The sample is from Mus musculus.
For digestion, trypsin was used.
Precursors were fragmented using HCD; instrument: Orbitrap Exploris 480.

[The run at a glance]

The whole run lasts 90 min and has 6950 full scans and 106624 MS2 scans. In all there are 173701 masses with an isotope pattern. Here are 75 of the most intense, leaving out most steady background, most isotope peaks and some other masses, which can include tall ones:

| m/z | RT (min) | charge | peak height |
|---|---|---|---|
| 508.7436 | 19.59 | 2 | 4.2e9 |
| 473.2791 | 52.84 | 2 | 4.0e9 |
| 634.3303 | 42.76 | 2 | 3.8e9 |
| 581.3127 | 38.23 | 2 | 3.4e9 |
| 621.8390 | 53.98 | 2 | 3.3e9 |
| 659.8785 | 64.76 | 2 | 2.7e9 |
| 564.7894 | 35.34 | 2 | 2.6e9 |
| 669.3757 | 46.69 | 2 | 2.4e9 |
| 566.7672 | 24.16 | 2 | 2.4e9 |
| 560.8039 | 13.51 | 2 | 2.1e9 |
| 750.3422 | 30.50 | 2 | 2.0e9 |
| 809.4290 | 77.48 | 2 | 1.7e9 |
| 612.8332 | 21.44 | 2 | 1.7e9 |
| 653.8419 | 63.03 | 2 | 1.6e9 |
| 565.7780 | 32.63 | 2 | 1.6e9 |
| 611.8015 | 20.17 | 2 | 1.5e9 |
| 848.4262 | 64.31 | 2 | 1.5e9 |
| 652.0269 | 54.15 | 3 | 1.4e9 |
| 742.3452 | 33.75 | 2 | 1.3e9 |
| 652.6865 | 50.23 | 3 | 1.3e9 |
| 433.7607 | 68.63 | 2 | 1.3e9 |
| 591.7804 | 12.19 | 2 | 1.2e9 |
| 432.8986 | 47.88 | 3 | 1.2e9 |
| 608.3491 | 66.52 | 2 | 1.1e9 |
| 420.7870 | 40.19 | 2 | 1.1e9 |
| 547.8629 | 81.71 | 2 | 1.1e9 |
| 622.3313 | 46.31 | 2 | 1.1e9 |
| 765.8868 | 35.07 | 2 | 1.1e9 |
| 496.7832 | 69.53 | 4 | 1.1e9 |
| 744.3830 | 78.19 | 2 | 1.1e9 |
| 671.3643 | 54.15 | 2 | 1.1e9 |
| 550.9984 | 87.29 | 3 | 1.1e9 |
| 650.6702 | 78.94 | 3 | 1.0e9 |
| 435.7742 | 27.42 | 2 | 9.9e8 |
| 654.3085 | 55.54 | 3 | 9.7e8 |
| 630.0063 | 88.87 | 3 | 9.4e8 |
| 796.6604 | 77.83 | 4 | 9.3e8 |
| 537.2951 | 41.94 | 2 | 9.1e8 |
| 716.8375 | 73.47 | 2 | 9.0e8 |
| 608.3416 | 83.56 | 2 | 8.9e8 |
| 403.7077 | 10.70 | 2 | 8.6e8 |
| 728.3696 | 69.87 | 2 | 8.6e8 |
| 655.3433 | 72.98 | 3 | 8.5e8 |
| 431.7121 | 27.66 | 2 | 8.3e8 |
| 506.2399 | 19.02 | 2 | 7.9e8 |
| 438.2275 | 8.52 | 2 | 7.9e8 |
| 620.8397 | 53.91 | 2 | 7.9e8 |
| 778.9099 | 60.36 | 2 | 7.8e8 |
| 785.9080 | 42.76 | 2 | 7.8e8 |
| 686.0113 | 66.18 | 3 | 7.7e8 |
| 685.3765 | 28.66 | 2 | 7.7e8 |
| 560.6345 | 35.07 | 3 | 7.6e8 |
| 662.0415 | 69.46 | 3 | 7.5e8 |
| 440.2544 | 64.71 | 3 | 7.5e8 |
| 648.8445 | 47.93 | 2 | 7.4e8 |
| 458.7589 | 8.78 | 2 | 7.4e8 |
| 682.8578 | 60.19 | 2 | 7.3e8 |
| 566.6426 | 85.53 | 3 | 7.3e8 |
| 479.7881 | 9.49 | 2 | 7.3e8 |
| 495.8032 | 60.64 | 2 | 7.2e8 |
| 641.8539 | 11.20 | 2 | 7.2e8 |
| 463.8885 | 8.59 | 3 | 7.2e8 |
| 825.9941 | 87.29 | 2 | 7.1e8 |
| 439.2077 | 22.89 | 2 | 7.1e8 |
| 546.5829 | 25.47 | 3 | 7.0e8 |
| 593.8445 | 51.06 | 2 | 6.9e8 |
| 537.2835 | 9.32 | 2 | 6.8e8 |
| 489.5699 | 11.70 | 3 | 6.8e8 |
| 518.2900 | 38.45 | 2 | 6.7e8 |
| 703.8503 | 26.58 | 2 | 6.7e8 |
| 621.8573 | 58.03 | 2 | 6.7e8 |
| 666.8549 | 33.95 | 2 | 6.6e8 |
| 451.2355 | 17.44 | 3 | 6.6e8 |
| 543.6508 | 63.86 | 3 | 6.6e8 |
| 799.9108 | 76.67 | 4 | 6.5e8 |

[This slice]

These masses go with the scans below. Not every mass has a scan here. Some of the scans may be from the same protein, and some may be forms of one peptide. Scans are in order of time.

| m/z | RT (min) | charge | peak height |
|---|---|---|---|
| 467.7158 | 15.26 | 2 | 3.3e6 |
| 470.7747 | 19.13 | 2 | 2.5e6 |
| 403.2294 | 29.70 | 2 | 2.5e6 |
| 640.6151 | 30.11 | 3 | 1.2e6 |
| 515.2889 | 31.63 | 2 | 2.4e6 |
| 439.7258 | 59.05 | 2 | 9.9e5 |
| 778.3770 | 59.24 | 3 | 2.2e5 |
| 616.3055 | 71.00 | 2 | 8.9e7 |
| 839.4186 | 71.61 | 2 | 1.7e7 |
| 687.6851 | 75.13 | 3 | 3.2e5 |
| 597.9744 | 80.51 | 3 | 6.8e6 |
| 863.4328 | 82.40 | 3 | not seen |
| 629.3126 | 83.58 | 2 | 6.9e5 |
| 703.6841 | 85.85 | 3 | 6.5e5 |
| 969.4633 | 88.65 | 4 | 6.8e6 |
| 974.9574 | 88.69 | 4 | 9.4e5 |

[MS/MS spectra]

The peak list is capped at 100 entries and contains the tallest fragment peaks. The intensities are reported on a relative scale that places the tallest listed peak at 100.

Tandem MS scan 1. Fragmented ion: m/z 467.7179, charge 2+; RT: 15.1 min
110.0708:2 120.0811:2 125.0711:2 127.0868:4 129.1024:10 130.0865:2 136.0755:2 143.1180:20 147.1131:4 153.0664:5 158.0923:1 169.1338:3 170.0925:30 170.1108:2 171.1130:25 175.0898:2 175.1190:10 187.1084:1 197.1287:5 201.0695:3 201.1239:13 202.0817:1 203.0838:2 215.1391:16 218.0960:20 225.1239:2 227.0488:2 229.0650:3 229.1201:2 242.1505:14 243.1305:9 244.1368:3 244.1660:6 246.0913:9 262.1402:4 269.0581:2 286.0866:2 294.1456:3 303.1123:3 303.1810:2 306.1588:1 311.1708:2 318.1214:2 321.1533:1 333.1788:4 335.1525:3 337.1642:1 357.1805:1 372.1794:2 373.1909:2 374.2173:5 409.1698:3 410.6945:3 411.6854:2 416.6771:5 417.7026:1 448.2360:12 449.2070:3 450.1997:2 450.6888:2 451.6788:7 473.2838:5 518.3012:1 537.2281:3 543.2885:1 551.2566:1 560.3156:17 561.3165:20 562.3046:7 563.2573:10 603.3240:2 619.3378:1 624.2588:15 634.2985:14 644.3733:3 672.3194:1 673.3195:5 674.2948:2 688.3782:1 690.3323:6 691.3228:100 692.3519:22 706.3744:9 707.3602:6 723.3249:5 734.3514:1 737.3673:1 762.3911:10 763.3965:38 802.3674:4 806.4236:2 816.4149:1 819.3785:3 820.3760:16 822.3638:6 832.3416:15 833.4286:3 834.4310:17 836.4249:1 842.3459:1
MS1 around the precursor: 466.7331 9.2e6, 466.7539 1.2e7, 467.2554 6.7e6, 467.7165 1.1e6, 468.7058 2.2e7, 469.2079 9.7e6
Peak assignments: 175.1190 = y1 +R; 306.1588 = y2 +M; 409.1698 = y3 +C; 537.2281 = y4 +Q; 624.2588 = y5 +S; 723.3249 = y6 +V; 820.3760 = y7 +P; 410.6945 = y7++; 311.1708 = b3 +NPV; 158.0923 = y1-NH3; 802.3674 = y7-H2O; 294.1456 = b3-NH3
First choice: NPVSQCMR
How sure: probable, 90%

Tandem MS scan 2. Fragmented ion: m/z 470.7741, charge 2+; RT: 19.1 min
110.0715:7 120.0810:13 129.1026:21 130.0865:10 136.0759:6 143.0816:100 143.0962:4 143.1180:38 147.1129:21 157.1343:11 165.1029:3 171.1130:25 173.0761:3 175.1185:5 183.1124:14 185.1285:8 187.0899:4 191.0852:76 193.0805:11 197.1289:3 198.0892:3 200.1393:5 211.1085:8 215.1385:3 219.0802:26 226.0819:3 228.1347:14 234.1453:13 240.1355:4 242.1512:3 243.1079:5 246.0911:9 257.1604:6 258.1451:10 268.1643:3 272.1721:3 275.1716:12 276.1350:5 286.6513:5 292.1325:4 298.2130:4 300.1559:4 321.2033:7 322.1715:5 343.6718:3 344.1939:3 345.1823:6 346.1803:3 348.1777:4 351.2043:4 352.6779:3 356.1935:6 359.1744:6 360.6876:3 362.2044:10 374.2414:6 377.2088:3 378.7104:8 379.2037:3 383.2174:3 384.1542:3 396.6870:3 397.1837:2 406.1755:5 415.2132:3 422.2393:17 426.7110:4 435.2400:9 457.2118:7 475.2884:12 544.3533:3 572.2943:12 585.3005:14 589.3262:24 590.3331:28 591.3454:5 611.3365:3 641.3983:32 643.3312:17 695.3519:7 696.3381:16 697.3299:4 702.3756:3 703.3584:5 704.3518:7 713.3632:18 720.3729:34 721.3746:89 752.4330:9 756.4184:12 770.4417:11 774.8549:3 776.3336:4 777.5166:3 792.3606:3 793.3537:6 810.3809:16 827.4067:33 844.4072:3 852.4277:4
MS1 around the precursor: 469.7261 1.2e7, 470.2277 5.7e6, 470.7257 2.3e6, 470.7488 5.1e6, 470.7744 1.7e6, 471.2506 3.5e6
Peak assignments: 147.1129 = y1 +K; 275.1716 = y2 +Q; 374.2414 = y3 +V; 641.3983 = y6 +PGL; 321.2033 = y6++; 770.4417 = y7 +E; 171.1130 = b2 +AV; 300.1559 = b3 +E; 129.1026 = y1-H2O; 130.0865 = y1-NH3; 257.1604 = y2-H2O; 258.1451 = y2-NH3; 752.4330 = y7-H2O; 377.2088 = y7-NH3++; 143.1180 = a2
First choice: AVEPGLVQK
How sure: probable, 90%
Another precursor seems to contribute: LNQYFQK, 2+, precursor 470.75. Ions: 228.1347 = b2; 356.1935 = b3; 422.2393 = y3; 585.3005 = y4; 713.3632 = y5; 827.4067 = y6

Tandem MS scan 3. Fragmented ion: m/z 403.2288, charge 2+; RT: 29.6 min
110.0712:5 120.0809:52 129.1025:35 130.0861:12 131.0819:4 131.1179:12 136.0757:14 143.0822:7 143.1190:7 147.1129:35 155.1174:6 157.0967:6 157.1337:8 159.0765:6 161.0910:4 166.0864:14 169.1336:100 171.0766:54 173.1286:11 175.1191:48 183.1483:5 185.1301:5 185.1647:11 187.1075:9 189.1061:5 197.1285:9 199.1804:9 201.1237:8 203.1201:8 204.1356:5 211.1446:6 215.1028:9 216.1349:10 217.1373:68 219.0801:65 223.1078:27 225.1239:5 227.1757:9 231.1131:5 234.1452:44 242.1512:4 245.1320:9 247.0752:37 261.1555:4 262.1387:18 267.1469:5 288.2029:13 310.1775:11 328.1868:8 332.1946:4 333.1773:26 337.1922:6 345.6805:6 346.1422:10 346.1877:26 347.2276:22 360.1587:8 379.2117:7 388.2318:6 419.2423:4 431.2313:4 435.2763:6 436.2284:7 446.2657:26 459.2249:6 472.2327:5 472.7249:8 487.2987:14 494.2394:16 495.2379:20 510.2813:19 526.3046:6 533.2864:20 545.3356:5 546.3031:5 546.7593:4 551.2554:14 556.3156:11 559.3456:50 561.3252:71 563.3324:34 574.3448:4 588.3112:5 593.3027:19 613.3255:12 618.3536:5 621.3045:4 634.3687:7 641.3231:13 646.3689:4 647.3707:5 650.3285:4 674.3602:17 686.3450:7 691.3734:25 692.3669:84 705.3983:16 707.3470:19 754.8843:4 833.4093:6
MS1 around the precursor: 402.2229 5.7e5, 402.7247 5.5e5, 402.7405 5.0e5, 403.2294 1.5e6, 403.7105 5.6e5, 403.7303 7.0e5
Peak assignments: 147.1129 = y1 +K; 234.1452 = y2 +S; 347.2276 = y3 +I; 561.3252 = y5 +DV; 692.3669 = y6 +M; 245.1320 = b2 +LM; 360.1587 = b3 +D; 459.2249 = b4 +V; 129.1025 = y1-H2O; 130.0861 = y1-NH3; 216.1349 = y2-H2O; 674.3602 = y6-H2O; 217.1373 = a2; 431.2313 = a4; 328.1868 = int DVI; 346.1422 = int MDV
First choice: LMDVISK
How sure: confident, 99%

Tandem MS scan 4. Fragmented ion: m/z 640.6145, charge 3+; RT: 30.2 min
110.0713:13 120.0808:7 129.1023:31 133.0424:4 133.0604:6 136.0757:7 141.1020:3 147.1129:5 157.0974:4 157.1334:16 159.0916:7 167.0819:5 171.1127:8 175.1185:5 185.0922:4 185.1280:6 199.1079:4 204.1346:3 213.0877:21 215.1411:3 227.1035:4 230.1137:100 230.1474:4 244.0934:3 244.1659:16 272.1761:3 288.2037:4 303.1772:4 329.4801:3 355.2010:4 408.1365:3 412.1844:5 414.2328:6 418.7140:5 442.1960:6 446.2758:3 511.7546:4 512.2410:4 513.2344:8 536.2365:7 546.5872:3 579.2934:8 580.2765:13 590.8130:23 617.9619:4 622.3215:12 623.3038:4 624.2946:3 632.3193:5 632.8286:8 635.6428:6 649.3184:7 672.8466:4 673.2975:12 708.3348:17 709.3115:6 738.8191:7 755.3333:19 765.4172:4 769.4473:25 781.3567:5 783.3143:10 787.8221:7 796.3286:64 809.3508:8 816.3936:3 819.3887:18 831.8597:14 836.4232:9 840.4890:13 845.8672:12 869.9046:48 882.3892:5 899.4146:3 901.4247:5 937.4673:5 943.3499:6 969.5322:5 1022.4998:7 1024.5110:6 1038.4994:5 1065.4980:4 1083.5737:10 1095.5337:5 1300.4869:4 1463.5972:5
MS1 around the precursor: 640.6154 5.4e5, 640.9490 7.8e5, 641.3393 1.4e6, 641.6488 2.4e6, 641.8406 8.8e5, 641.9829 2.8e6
Peak assignments: 133.0604 = y1 +N; 230.1137 = y2 +P; 536.2365 = b4; 649.3184 = b5 +I; 809.3508 = b6 +C(+57.02); 673.2975 = b11++; 738.8191 = b12++ +M; 796.3286 = b13++ +D; 845.8672 = b14++ +V; 213.0877 = y2-NH3; 787.8221 = b13-NH3++; 781.3567 = a6; 110.0713 = imm. H; 133.0424 = imm. C(cam); 136.0757 = imm. Y
First choice: KYEDIC(+57.02)PSTHNMDVPN
How sure: confident, 99%

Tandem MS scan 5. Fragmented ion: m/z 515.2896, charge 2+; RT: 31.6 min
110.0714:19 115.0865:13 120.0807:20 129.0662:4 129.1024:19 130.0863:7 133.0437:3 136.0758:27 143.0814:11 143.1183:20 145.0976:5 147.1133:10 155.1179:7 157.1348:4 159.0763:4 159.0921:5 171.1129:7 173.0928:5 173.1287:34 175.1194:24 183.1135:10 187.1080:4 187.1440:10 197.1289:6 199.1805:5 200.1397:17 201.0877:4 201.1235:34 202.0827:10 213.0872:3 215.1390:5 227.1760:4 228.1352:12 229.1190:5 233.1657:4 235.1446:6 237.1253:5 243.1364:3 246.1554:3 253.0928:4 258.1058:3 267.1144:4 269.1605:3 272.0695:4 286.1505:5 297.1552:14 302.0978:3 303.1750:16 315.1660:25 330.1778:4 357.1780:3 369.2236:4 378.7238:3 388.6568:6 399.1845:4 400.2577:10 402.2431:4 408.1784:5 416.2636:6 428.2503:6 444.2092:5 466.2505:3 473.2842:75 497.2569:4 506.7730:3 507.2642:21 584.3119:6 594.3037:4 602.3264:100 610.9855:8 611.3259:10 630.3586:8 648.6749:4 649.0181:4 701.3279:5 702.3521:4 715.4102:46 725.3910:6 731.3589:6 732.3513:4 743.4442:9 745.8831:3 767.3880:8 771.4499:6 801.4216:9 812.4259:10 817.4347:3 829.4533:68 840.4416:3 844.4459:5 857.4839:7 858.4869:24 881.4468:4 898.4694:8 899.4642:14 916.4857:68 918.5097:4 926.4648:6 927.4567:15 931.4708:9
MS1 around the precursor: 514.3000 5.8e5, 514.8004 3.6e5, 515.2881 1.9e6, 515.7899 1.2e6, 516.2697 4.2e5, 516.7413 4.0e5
Peak assignments: 175.1194 = y1 +R; 246.1554 = y2 +A; 303.1750 = y3 +G; 416.2636 = y4 +L; 473.2842 = y5 +G; 602.3264 = y6 +E; 715.4102 = y7 +L; 829.4533 = y8 +N; 916.4857 = y9 +S; 201.1235 = b2 +LS; 315.1660 = b3 +N; 428.2503 = b4 +L; 286.1505 = y3-NH3; 584.3119 = y6-H2O; 812.4259 = y8-NH3; 898.4694 = y9-H2O; 899.4642 = y9-NH3; 183.1135 = b2-H2O; 297.1552 = b3-H2O; 767.3880 = b8-NH3; 173.1287 = a2; 400.2577 = a4; 506.7730 = p-NH3++; 129.0662 = int GA; 143.1183 = int GL-CO; 171.1129 = int GL; 200.1397 = int NL-CO; 202.0827 = int SN; 215.1390 = int LE-CO; 228.1352 = int NL; 243.1364 = int LE; 357.1780 = int NLE; 444.2092 = int SNLE
First choice: LSNLEGLGAR
How sure: confident, 99%

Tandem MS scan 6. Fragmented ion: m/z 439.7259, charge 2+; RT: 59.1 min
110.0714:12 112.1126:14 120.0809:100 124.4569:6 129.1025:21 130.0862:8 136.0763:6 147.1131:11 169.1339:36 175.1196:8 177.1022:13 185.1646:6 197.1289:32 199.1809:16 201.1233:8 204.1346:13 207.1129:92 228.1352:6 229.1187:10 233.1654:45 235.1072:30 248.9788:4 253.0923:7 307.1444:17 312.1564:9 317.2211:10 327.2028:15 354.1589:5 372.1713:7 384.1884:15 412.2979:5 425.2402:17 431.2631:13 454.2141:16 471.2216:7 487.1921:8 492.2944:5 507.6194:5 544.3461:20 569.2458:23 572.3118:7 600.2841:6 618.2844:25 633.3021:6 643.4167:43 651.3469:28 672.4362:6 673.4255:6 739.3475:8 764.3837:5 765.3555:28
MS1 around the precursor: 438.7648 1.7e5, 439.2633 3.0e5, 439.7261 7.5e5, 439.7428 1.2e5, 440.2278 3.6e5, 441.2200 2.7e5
Peak assignments: 147.1131 = y1 +K; 307.1444 = y2 +C(+57.02); 454.2141 = y3 +F; 569.2458 = y4 +D; 739.3475 = y6 +GL; 197.1289 = b2 +(+26.02)-IG; 425.2402 = b4 +LD; 572.3118 = b5 +F; 129.1025 = y1-H2O; 130.0862 = y1-NH3; 112.1126 = a1; 169.1339 = a2; 120.0809 = imm. F
First choice: (+26.02)-IGLDFC(+57.02)K
How sure: probable, 90%

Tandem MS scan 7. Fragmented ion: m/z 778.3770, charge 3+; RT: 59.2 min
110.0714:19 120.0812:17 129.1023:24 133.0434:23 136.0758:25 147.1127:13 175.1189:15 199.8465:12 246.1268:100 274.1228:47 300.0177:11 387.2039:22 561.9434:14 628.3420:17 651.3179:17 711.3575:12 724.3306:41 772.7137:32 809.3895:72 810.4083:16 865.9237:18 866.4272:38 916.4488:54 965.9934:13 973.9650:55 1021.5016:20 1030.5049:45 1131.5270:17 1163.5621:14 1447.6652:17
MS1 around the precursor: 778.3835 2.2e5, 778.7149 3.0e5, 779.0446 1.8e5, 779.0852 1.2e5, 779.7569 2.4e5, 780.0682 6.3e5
Peak assignments: 175.1189 = y1 +R; 651.3179 = y5; 916.4488 = y7 +HQ; 1131.5270 = y9 +SQ; 1447.6652 = y12 +GC(+57.02)V; 724.3306 = y12++; 809.3895 = y14++ +GI; 865.9237 = y15++ +L; 973.9650 = y17++ +DT; 1030.5049 = y18++ +I; 274.1228 = b2 +C(+57.02)L; 387.2039 = b3 +I; 1021.5016 = y18-H2O++; 133.0434 = a1; 246.1268 = a2; 772.7137 = p-NH3+++; 110.0714 = imm. H; 136.0758 = imm. Y
First choice: C(+57.02)LIDTLGIGC(+57.02)VSQHQGQQYR
How sure: probable, 90%

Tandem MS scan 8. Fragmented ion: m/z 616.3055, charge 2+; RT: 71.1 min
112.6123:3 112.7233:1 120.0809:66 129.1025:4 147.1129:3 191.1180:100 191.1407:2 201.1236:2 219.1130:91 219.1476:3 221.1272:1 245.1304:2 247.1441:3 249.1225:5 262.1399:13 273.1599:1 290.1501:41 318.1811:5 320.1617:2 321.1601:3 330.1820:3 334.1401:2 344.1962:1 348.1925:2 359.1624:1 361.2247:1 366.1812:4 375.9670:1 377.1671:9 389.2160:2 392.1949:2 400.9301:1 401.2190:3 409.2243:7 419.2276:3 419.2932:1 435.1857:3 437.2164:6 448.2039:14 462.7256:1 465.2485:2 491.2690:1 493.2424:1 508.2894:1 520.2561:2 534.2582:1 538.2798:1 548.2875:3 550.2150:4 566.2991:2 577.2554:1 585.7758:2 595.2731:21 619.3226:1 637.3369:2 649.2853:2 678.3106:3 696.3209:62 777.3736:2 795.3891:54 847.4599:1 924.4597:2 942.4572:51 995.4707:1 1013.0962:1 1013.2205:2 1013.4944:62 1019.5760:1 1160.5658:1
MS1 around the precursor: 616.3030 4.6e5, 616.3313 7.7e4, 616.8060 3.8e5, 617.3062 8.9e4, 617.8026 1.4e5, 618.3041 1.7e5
Peak assignments: 147.1129 = y1 +K; 262.1399 = y2 +D; 377.1671 = y3 +D; 448.2039 = y4 +A; 595.2731 = y5 +F; 696.3209 = y6 +T; 795.3891 = y7 +V; 942.4572 = y8 +F; 1013.4944 = y9 +A; 1160.5658 = y10 +F; 219.1130 = b2 +AF; 290.1501 = b3 +A; 437.2164 = b4 +F; 637.3369 = b6 +VT; 129.1025 = y1-H2O; 678.3106 = y6-H2O; 777.3736 = y7-H2O; 462.7256 = y8-H2O++; 619.3226 = b6-H2O; 191.1180 = a2; 409.2243 = a4; 201.1236 = int VT; 219.1476 = int FV-CO; 221.1272 = int TF-CO; 247.1441 = int FV; 249.1225 = int TF; 318.1811 = int AFV; 320.1617 = int TFA; 330.1820 = int FVT-H2O; 334.1401 = int FAD; 348.1925 = int FVT; 366.1812 = int FAF; 419.2276 = int AFVT; 435.1857 = int TFAD; 465.2485 = int FAFV; 120.0809 = imm. F
First choice: AFAFVTFADDK
How sure: confident, 99%

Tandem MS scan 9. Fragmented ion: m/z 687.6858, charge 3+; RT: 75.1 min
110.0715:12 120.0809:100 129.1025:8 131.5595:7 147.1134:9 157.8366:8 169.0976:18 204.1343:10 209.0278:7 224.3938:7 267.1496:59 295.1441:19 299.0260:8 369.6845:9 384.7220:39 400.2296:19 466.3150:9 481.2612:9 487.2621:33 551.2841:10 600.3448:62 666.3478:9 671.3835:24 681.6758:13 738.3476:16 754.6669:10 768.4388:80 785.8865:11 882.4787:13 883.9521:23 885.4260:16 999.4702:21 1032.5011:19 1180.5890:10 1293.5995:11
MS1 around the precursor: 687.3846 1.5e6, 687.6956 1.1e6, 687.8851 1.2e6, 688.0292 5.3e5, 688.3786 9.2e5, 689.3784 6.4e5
Peak assignments: 400.2296 = y3 +PQR; 487.2621 = y4 +S; 600.3448 = y5 +L; 671.3835 = y6 +A; 768.4388 = y7 +P; 384.7220 = y7++; 882.4787 = y8 +N; 785.8865 = y13++; 883.9521 = y15++ +PV; 295.1441 = b2 +FF; 1032.5011 = b8; 1293.5995 = b10 +FN; 267.1496 = a2; 681.6758 = p-H2O+++; 169.0976 = int PA; 110.0715 = imm. H; 120.0809 = imm. F
First choice: FFPVHFQEFNPALSPQR
How sure: confident, 99%

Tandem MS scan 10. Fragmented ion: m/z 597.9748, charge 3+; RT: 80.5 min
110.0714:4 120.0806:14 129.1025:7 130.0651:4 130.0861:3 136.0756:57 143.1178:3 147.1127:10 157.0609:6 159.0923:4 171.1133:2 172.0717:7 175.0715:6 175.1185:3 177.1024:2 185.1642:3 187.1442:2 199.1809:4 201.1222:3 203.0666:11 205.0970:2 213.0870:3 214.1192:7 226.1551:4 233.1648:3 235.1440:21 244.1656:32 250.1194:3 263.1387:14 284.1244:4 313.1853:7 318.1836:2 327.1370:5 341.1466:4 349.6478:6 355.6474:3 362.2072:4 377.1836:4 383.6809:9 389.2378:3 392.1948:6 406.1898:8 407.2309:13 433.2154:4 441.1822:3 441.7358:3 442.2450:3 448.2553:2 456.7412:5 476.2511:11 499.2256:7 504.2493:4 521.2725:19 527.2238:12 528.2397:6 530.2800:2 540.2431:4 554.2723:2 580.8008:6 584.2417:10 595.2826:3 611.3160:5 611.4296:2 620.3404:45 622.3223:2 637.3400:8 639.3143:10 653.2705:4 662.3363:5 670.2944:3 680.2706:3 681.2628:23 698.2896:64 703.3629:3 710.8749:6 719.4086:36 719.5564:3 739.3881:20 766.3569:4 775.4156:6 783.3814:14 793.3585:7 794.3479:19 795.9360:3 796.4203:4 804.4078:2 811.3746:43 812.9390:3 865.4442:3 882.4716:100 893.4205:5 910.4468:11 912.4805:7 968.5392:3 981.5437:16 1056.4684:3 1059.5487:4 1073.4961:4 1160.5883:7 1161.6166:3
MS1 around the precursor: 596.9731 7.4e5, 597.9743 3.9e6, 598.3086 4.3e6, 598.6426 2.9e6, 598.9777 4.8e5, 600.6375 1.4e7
Peak assignments: 147.1127 = y1 +K; 244.1656 = y2 +P; 407.2309 = y3 +Y; 521.2725 = y4 +N; 620.3404 = y5 +V; 719.4086 = y6 +V; 882.4716 = y7 +Y; 441.7358 = y7++; 981.5437 = y8 +V; 213.0870 = b2 +PD; 284.1244 = b3 +A; 341.1466 = b4 +G; 527.2238 = b5 +W; 584.2417 = b6 +G; 698.2896 = b7 +N; 811.3746 = b8 +L; 910.4468 = b9 +V; 1073.4961 = b10 +Y; 129.1025 = y1-H2O; 130.0861 = y1-NH3; 226.1551 = y2-H2O; 504.2493 = y4-NH3; 865.4442 = y7-NH3; 681.2628 = b7-NH3; 793.3585 = b8-H2O; 794.3479 = b8-NH3; 893.4205 = b9-NH3; 670.2944 = a7; 783.3814 = a8; 172.0717 = int GN; 214.1192 = int VN; 235.1440 = int VY-CO; 263.1387 = int VY; 313.1853 = int VVN; 362.2072 = int VYV; 377.1836 = int VNY; 476.2511 = int YVVN; 136.0756 = imm. Y; 159.0923 = imm. W
First choice: PDAGWGNLVYVVNYPK
How sure: confident, 99%

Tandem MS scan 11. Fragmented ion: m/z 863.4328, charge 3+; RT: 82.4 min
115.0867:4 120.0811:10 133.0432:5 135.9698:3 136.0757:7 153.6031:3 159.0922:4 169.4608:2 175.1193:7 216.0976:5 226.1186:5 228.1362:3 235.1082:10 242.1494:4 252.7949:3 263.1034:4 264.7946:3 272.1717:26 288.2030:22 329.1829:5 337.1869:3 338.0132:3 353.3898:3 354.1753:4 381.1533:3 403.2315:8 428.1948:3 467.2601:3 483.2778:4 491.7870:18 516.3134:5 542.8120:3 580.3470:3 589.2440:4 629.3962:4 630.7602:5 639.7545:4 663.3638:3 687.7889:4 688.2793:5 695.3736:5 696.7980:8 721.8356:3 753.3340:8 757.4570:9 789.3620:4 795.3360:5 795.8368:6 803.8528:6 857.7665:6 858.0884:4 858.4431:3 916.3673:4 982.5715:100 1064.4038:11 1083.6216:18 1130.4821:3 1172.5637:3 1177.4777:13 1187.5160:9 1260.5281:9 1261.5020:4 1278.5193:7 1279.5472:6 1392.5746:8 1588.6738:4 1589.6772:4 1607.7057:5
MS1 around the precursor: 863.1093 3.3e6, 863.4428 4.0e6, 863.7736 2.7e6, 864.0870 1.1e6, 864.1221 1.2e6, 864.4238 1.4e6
Peak assignments: 175.1193 = y1 +R; 288.2030 = y2 +L; 403.2315 = y3 +D; 516.3134 = y4 +I; 629.3962 = y5 +L; 757.4570 = y6 +Q; 982.5715 = y8 +PQ; 491.7870 = y8++; 1083.6216 = y9 +T; 263.1034 = b2 +N(+0.98)F; 1064.4038 = b8; 1177.4777 = b9 +I; 589.2440 = b9++; 1278.5193 = b10 +T; 1392.5746 = b11 +N; 696.7980 = b11++; 753.3340 = b12++ +L; 803.8528 = b13++ +T; 483.2778 = y8-NH3++; 1260.5281 = b10-H2O; 1261.5020 = b10-NH3; 630.7602 = b10-H2O++; 687.7889 = b11-H2O++; 688.2793 = b11-NH3++; 1588.6738 = b13-H2O; 1589.6772 = b13-NH3; 795.3360 = b13-NH3++; 235.1082 = a2; 857.7665 = p-NH3+++; 216.0976 = int TN; 226.1186 = int PQ; 228.1362 = int NL; 242.1494 = int QL; 329.1829 = int ITN; 354.1753 = int PQQ; 381.1533 = int NEH; 467.2601 = int PQQL; 580.3470 = int PQQLI; 695.3736 = int PQQLID; 120.0811 = imm. F; 136.0757 = imm. Y; 795.8368 = b13-NH3++ M+1
First choice: N(+0.98)FYNEHEEITNLTPQQLIDLR
How sure: likely, 80%

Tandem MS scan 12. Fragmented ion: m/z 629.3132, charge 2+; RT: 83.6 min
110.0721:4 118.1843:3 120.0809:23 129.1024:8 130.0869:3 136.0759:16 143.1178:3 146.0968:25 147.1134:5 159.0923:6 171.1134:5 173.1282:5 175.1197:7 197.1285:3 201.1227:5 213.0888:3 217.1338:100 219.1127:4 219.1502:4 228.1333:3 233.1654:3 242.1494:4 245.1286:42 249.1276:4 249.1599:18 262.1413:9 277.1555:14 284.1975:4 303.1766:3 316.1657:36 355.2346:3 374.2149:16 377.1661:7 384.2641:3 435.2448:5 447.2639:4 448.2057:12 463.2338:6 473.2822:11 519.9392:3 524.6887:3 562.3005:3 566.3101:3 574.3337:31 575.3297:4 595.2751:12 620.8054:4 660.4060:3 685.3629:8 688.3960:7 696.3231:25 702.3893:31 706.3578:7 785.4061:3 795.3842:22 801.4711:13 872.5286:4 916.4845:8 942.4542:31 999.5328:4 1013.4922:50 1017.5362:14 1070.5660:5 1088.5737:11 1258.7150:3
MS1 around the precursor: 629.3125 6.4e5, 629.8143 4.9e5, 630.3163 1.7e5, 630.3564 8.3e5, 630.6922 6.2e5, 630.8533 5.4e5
Compared with scan 8, the neutral mass is about 26.02 Da heavier. The peaks in common include that scan's y2, y3, y4, y5, y6, y7, y8 and y9. Moved by the same mass: that scan's b2 to 245.1286, b3 to 316.1657, b4 to 463.2338.
Peak assignments: 147.1134 = y1 +K; 262.1413 = y2 +D; 377.1661 = y3 +D; 448.2057 = y4 +A; 595.2751 = y5 +F; 696.3231 = y6 +T; 795.3842 = y7 +V; 942.4542 = y8 +F; 1013.4922 = y9 +A; 245.1286 = b2 +(+26.02)-AF; 316.1657 = b3 +A; 463.2338 = b4 +F; 562.3005 = b5 +V; 129.1024 = y1-H2O; 130.0869 = y1-NH3; 217.1338 = a2; 620.8054 = p-NH3++; 173.1282 = int VT-CO; 201.1227 = int VT; 219.1127 = int FA; 120.0809 = imm. F
First choice: (+26.02)-AFAFVTFADDK
How sure: probable, 85%

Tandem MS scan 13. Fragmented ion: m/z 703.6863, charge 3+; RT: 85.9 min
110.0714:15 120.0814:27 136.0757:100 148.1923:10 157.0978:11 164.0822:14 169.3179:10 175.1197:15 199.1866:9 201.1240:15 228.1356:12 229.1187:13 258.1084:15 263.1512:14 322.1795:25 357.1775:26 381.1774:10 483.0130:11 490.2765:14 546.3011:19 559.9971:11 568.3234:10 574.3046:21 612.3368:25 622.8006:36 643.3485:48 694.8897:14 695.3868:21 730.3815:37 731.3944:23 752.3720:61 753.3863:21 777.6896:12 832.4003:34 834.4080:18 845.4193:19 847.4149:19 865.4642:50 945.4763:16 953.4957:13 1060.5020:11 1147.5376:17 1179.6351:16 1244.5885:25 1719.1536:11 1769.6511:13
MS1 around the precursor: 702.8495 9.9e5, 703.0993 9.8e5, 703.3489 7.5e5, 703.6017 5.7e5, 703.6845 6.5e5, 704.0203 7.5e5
Peak assignments: 175.1197 = y1 +R; 574.3046 = y4 +YVH; 832.4003 = y6 +EE; 945.4763 = y7 +I; 1060.5020 = y8 +D; 1147.5376 = y9 +S; 1244.5885 = y10 +P; 622.8006 = y10++; 164.0822 = b1 +(+26.02)-H; 263.1512 = b2 +V; 490.2765 = b4 +IN; 752.3720 = b6 +FD; 865.4642 = b7 +L; 201.1240 = int DL-CO; 228.1356 = int IN; 229.1187 = int DL; 110.0714 = imm. H; 120.0814 = imm. F; 136.0757 = imm. Y
First choice: (+26.02)-HVINFDLPSDIEEYVHR
How sure: probable, 85%

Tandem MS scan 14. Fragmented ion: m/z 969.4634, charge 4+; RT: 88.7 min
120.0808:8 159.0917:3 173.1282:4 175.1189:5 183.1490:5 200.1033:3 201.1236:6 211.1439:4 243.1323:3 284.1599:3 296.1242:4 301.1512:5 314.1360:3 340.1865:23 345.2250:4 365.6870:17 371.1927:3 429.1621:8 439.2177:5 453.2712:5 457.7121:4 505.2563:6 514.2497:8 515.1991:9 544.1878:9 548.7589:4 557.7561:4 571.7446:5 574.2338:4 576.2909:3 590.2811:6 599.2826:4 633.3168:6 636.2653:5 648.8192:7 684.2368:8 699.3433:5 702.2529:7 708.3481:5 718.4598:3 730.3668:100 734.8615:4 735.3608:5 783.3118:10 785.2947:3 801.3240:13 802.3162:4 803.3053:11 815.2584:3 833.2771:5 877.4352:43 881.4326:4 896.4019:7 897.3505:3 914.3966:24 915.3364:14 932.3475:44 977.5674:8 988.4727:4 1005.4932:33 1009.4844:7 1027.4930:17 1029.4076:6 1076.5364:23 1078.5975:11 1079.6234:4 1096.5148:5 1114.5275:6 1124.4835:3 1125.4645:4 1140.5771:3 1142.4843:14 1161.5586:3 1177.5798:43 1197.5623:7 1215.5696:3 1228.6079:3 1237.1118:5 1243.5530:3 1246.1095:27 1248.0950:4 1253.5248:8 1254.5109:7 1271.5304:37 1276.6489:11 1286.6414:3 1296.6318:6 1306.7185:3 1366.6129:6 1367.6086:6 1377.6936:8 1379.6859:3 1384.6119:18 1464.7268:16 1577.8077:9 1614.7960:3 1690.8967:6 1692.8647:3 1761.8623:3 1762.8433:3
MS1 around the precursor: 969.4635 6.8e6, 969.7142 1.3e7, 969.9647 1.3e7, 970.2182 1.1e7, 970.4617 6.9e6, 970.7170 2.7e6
Peak assignments: 175.1189 = y1 +R; 345.2250 = y3 +GL; 505.2563 = y4 +C(+57.02); 576.2909 = y5 +A; 633.3168 = y6 +G; 730.3668 = y7 +P; 365.6870 = y7++; 877.4352 = y8 +F; 439.2177 = y8++; 1005.4932 = y9 +Q; 1076.5364 = y10 +A; 1177.5798 = y11 +T; 1276.6489 = y12 +V; 1377.6936 = y13 +T; 1464.7268 = y14 +S; 1577.8077 = y15 +L; 1690.8967 = y16 +L; 1246.1095 = y24++; 201.1236 = b2 +VT; 574.2338 = b5 +EDE; 803.3053 = b7 +ND; 932.3475 = b8 +E; 1029.4076 = b9 +P; 1142.4843 = b10 +I; 1271.5304 = b11 +E; 1384.6119 = b12 +I; 988.4727 = y9-NH3; 1237.1118 = y24-H2O++; 785.2947 = b7-H2O; 1124.4835 = b10-H2O; 1125.4645 = b10-NH3; 1253.5248 = b11-H2O; 1254.5109 = b11-NH3; 1366.6129 = b12-H2O; 173.1282 = a2; 183.1490 = int PI-CO; 200.1033 = int AQ; 211.1439 = int PI; 243.1323 = int IE; 296.1242 = int PSE-H2O; 301.1512 = int TAQ; 314.1360 = int PSE; 340.1865 = int EPI; 429.1621 = int PSED; 453.2712 = int PIEI; 544.1878 = int PSEDD; 120.0808 = imm. F; 1367.6086 = b12-H2O M+1
First choice: VTEDENDEPIEIPSEDDGTVLLSTVTAQFPGAC(+57.02)GLR
How sure: confident, 99%

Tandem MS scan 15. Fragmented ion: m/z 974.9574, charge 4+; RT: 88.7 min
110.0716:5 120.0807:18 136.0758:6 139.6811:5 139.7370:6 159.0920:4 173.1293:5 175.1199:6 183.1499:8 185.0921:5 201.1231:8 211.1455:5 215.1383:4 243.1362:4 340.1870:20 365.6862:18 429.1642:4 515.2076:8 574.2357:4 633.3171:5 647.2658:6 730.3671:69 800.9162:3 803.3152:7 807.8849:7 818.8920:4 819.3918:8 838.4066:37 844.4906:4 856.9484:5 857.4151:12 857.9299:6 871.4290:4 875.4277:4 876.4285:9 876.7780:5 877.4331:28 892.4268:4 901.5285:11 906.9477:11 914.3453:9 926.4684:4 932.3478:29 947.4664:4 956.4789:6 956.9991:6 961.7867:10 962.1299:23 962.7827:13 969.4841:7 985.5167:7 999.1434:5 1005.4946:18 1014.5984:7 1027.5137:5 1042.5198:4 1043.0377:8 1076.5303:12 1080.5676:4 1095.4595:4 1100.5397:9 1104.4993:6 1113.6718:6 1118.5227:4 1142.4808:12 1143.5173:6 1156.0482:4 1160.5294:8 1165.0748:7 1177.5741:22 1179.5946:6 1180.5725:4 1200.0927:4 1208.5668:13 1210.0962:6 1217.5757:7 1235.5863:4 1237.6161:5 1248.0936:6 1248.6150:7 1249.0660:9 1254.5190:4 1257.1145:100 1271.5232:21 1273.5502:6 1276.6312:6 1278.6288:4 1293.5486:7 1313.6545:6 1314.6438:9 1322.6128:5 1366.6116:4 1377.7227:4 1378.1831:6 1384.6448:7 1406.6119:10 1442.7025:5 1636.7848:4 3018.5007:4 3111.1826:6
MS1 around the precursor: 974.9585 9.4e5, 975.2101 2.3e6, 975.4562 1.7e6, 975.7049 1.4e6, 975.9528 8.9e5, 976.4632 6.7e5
Peak assignments: nothing assigned
First choice: not identified

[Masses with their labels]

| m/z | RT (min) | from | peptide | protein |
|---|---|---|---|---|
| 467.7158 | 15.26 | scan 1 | NPVSQCMR | Tardbp |
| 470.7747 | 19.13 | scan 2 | AVEPGLVQK | Hexosyltransferase (Q80TE1) |
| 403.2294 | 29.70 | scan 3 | LMDVISK | Hexosyltransferase (Q80TE1) |
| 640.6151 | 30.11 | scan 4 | KYEDIC(+57.02)PSTHNMDVPN | Eif5a (or a close relative) |
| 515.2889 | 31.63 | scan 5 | LSNLEGLGAR | Hexosyltransferase (Q80TE1) |
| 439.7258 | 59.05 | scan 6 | (+26.02)-IGLDFC(+57.02)K | Ddx3x (or a close relative) |
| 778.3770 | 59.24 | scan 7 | C(+57.02)LIDTLGIGC(+57.02)VSQHQGQQYR | Hexosyltransferase (Q80TE1) |
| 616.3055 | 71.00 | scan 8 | AFAFVTFADDK | Tardbp |
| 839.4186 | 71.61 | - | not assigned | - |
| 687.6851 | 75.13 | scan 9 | FFPVHFQEFNPALSPQR | Hexosyltransferase (Q80TE1) |
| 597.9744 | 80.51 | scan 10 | PDAGWGNLVYVVNYPK | Tardbp |
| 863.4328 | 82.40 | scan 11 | N(+0.98)FYNEHEEITNLTPQQLIDLR (uncertain) | Ddx42, if the peptide is right |
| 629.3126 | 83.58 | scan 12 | (+26.02)-AFAFVTFADDK | Tardbp |
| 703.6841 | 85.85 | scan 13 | (+26.02)-HVINFDLPSDIEEYVHR | Ddx3x (or a close relative) |
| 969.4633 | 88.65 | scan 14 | VTEDENDEPIEIPSEDDGTVLLSTVTAQFPGAC(+57.02)GLR | Tardbp |
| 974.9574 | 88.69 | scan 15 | not assigned | - |

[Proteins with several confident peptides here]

- Scans 1, 8, 10, 12 and 14: 4 peptides of TAR DNA-binding protein 43 (Tardbp, Q921F2). These scans cover residues 7-42, 45-52, 64-79 and 228-238 of its 414 residues.
- Scans 2, 3, 5, 7 and 9: 5 peptides of Hexosyltransferase (mKIAA1402, Q80TE1). These scans cover residues 277-296, 590-596, 632-648, 730-738 and 758-767 of its 783 residues.
- Scans 6 and 13: 2 peptides of ATP-dependent RNA helicase DDX3X (Ddx3x, Q62167). These scans cover residues 336-342 and 512-528 of its 662 residues. Each could also come from a close relative.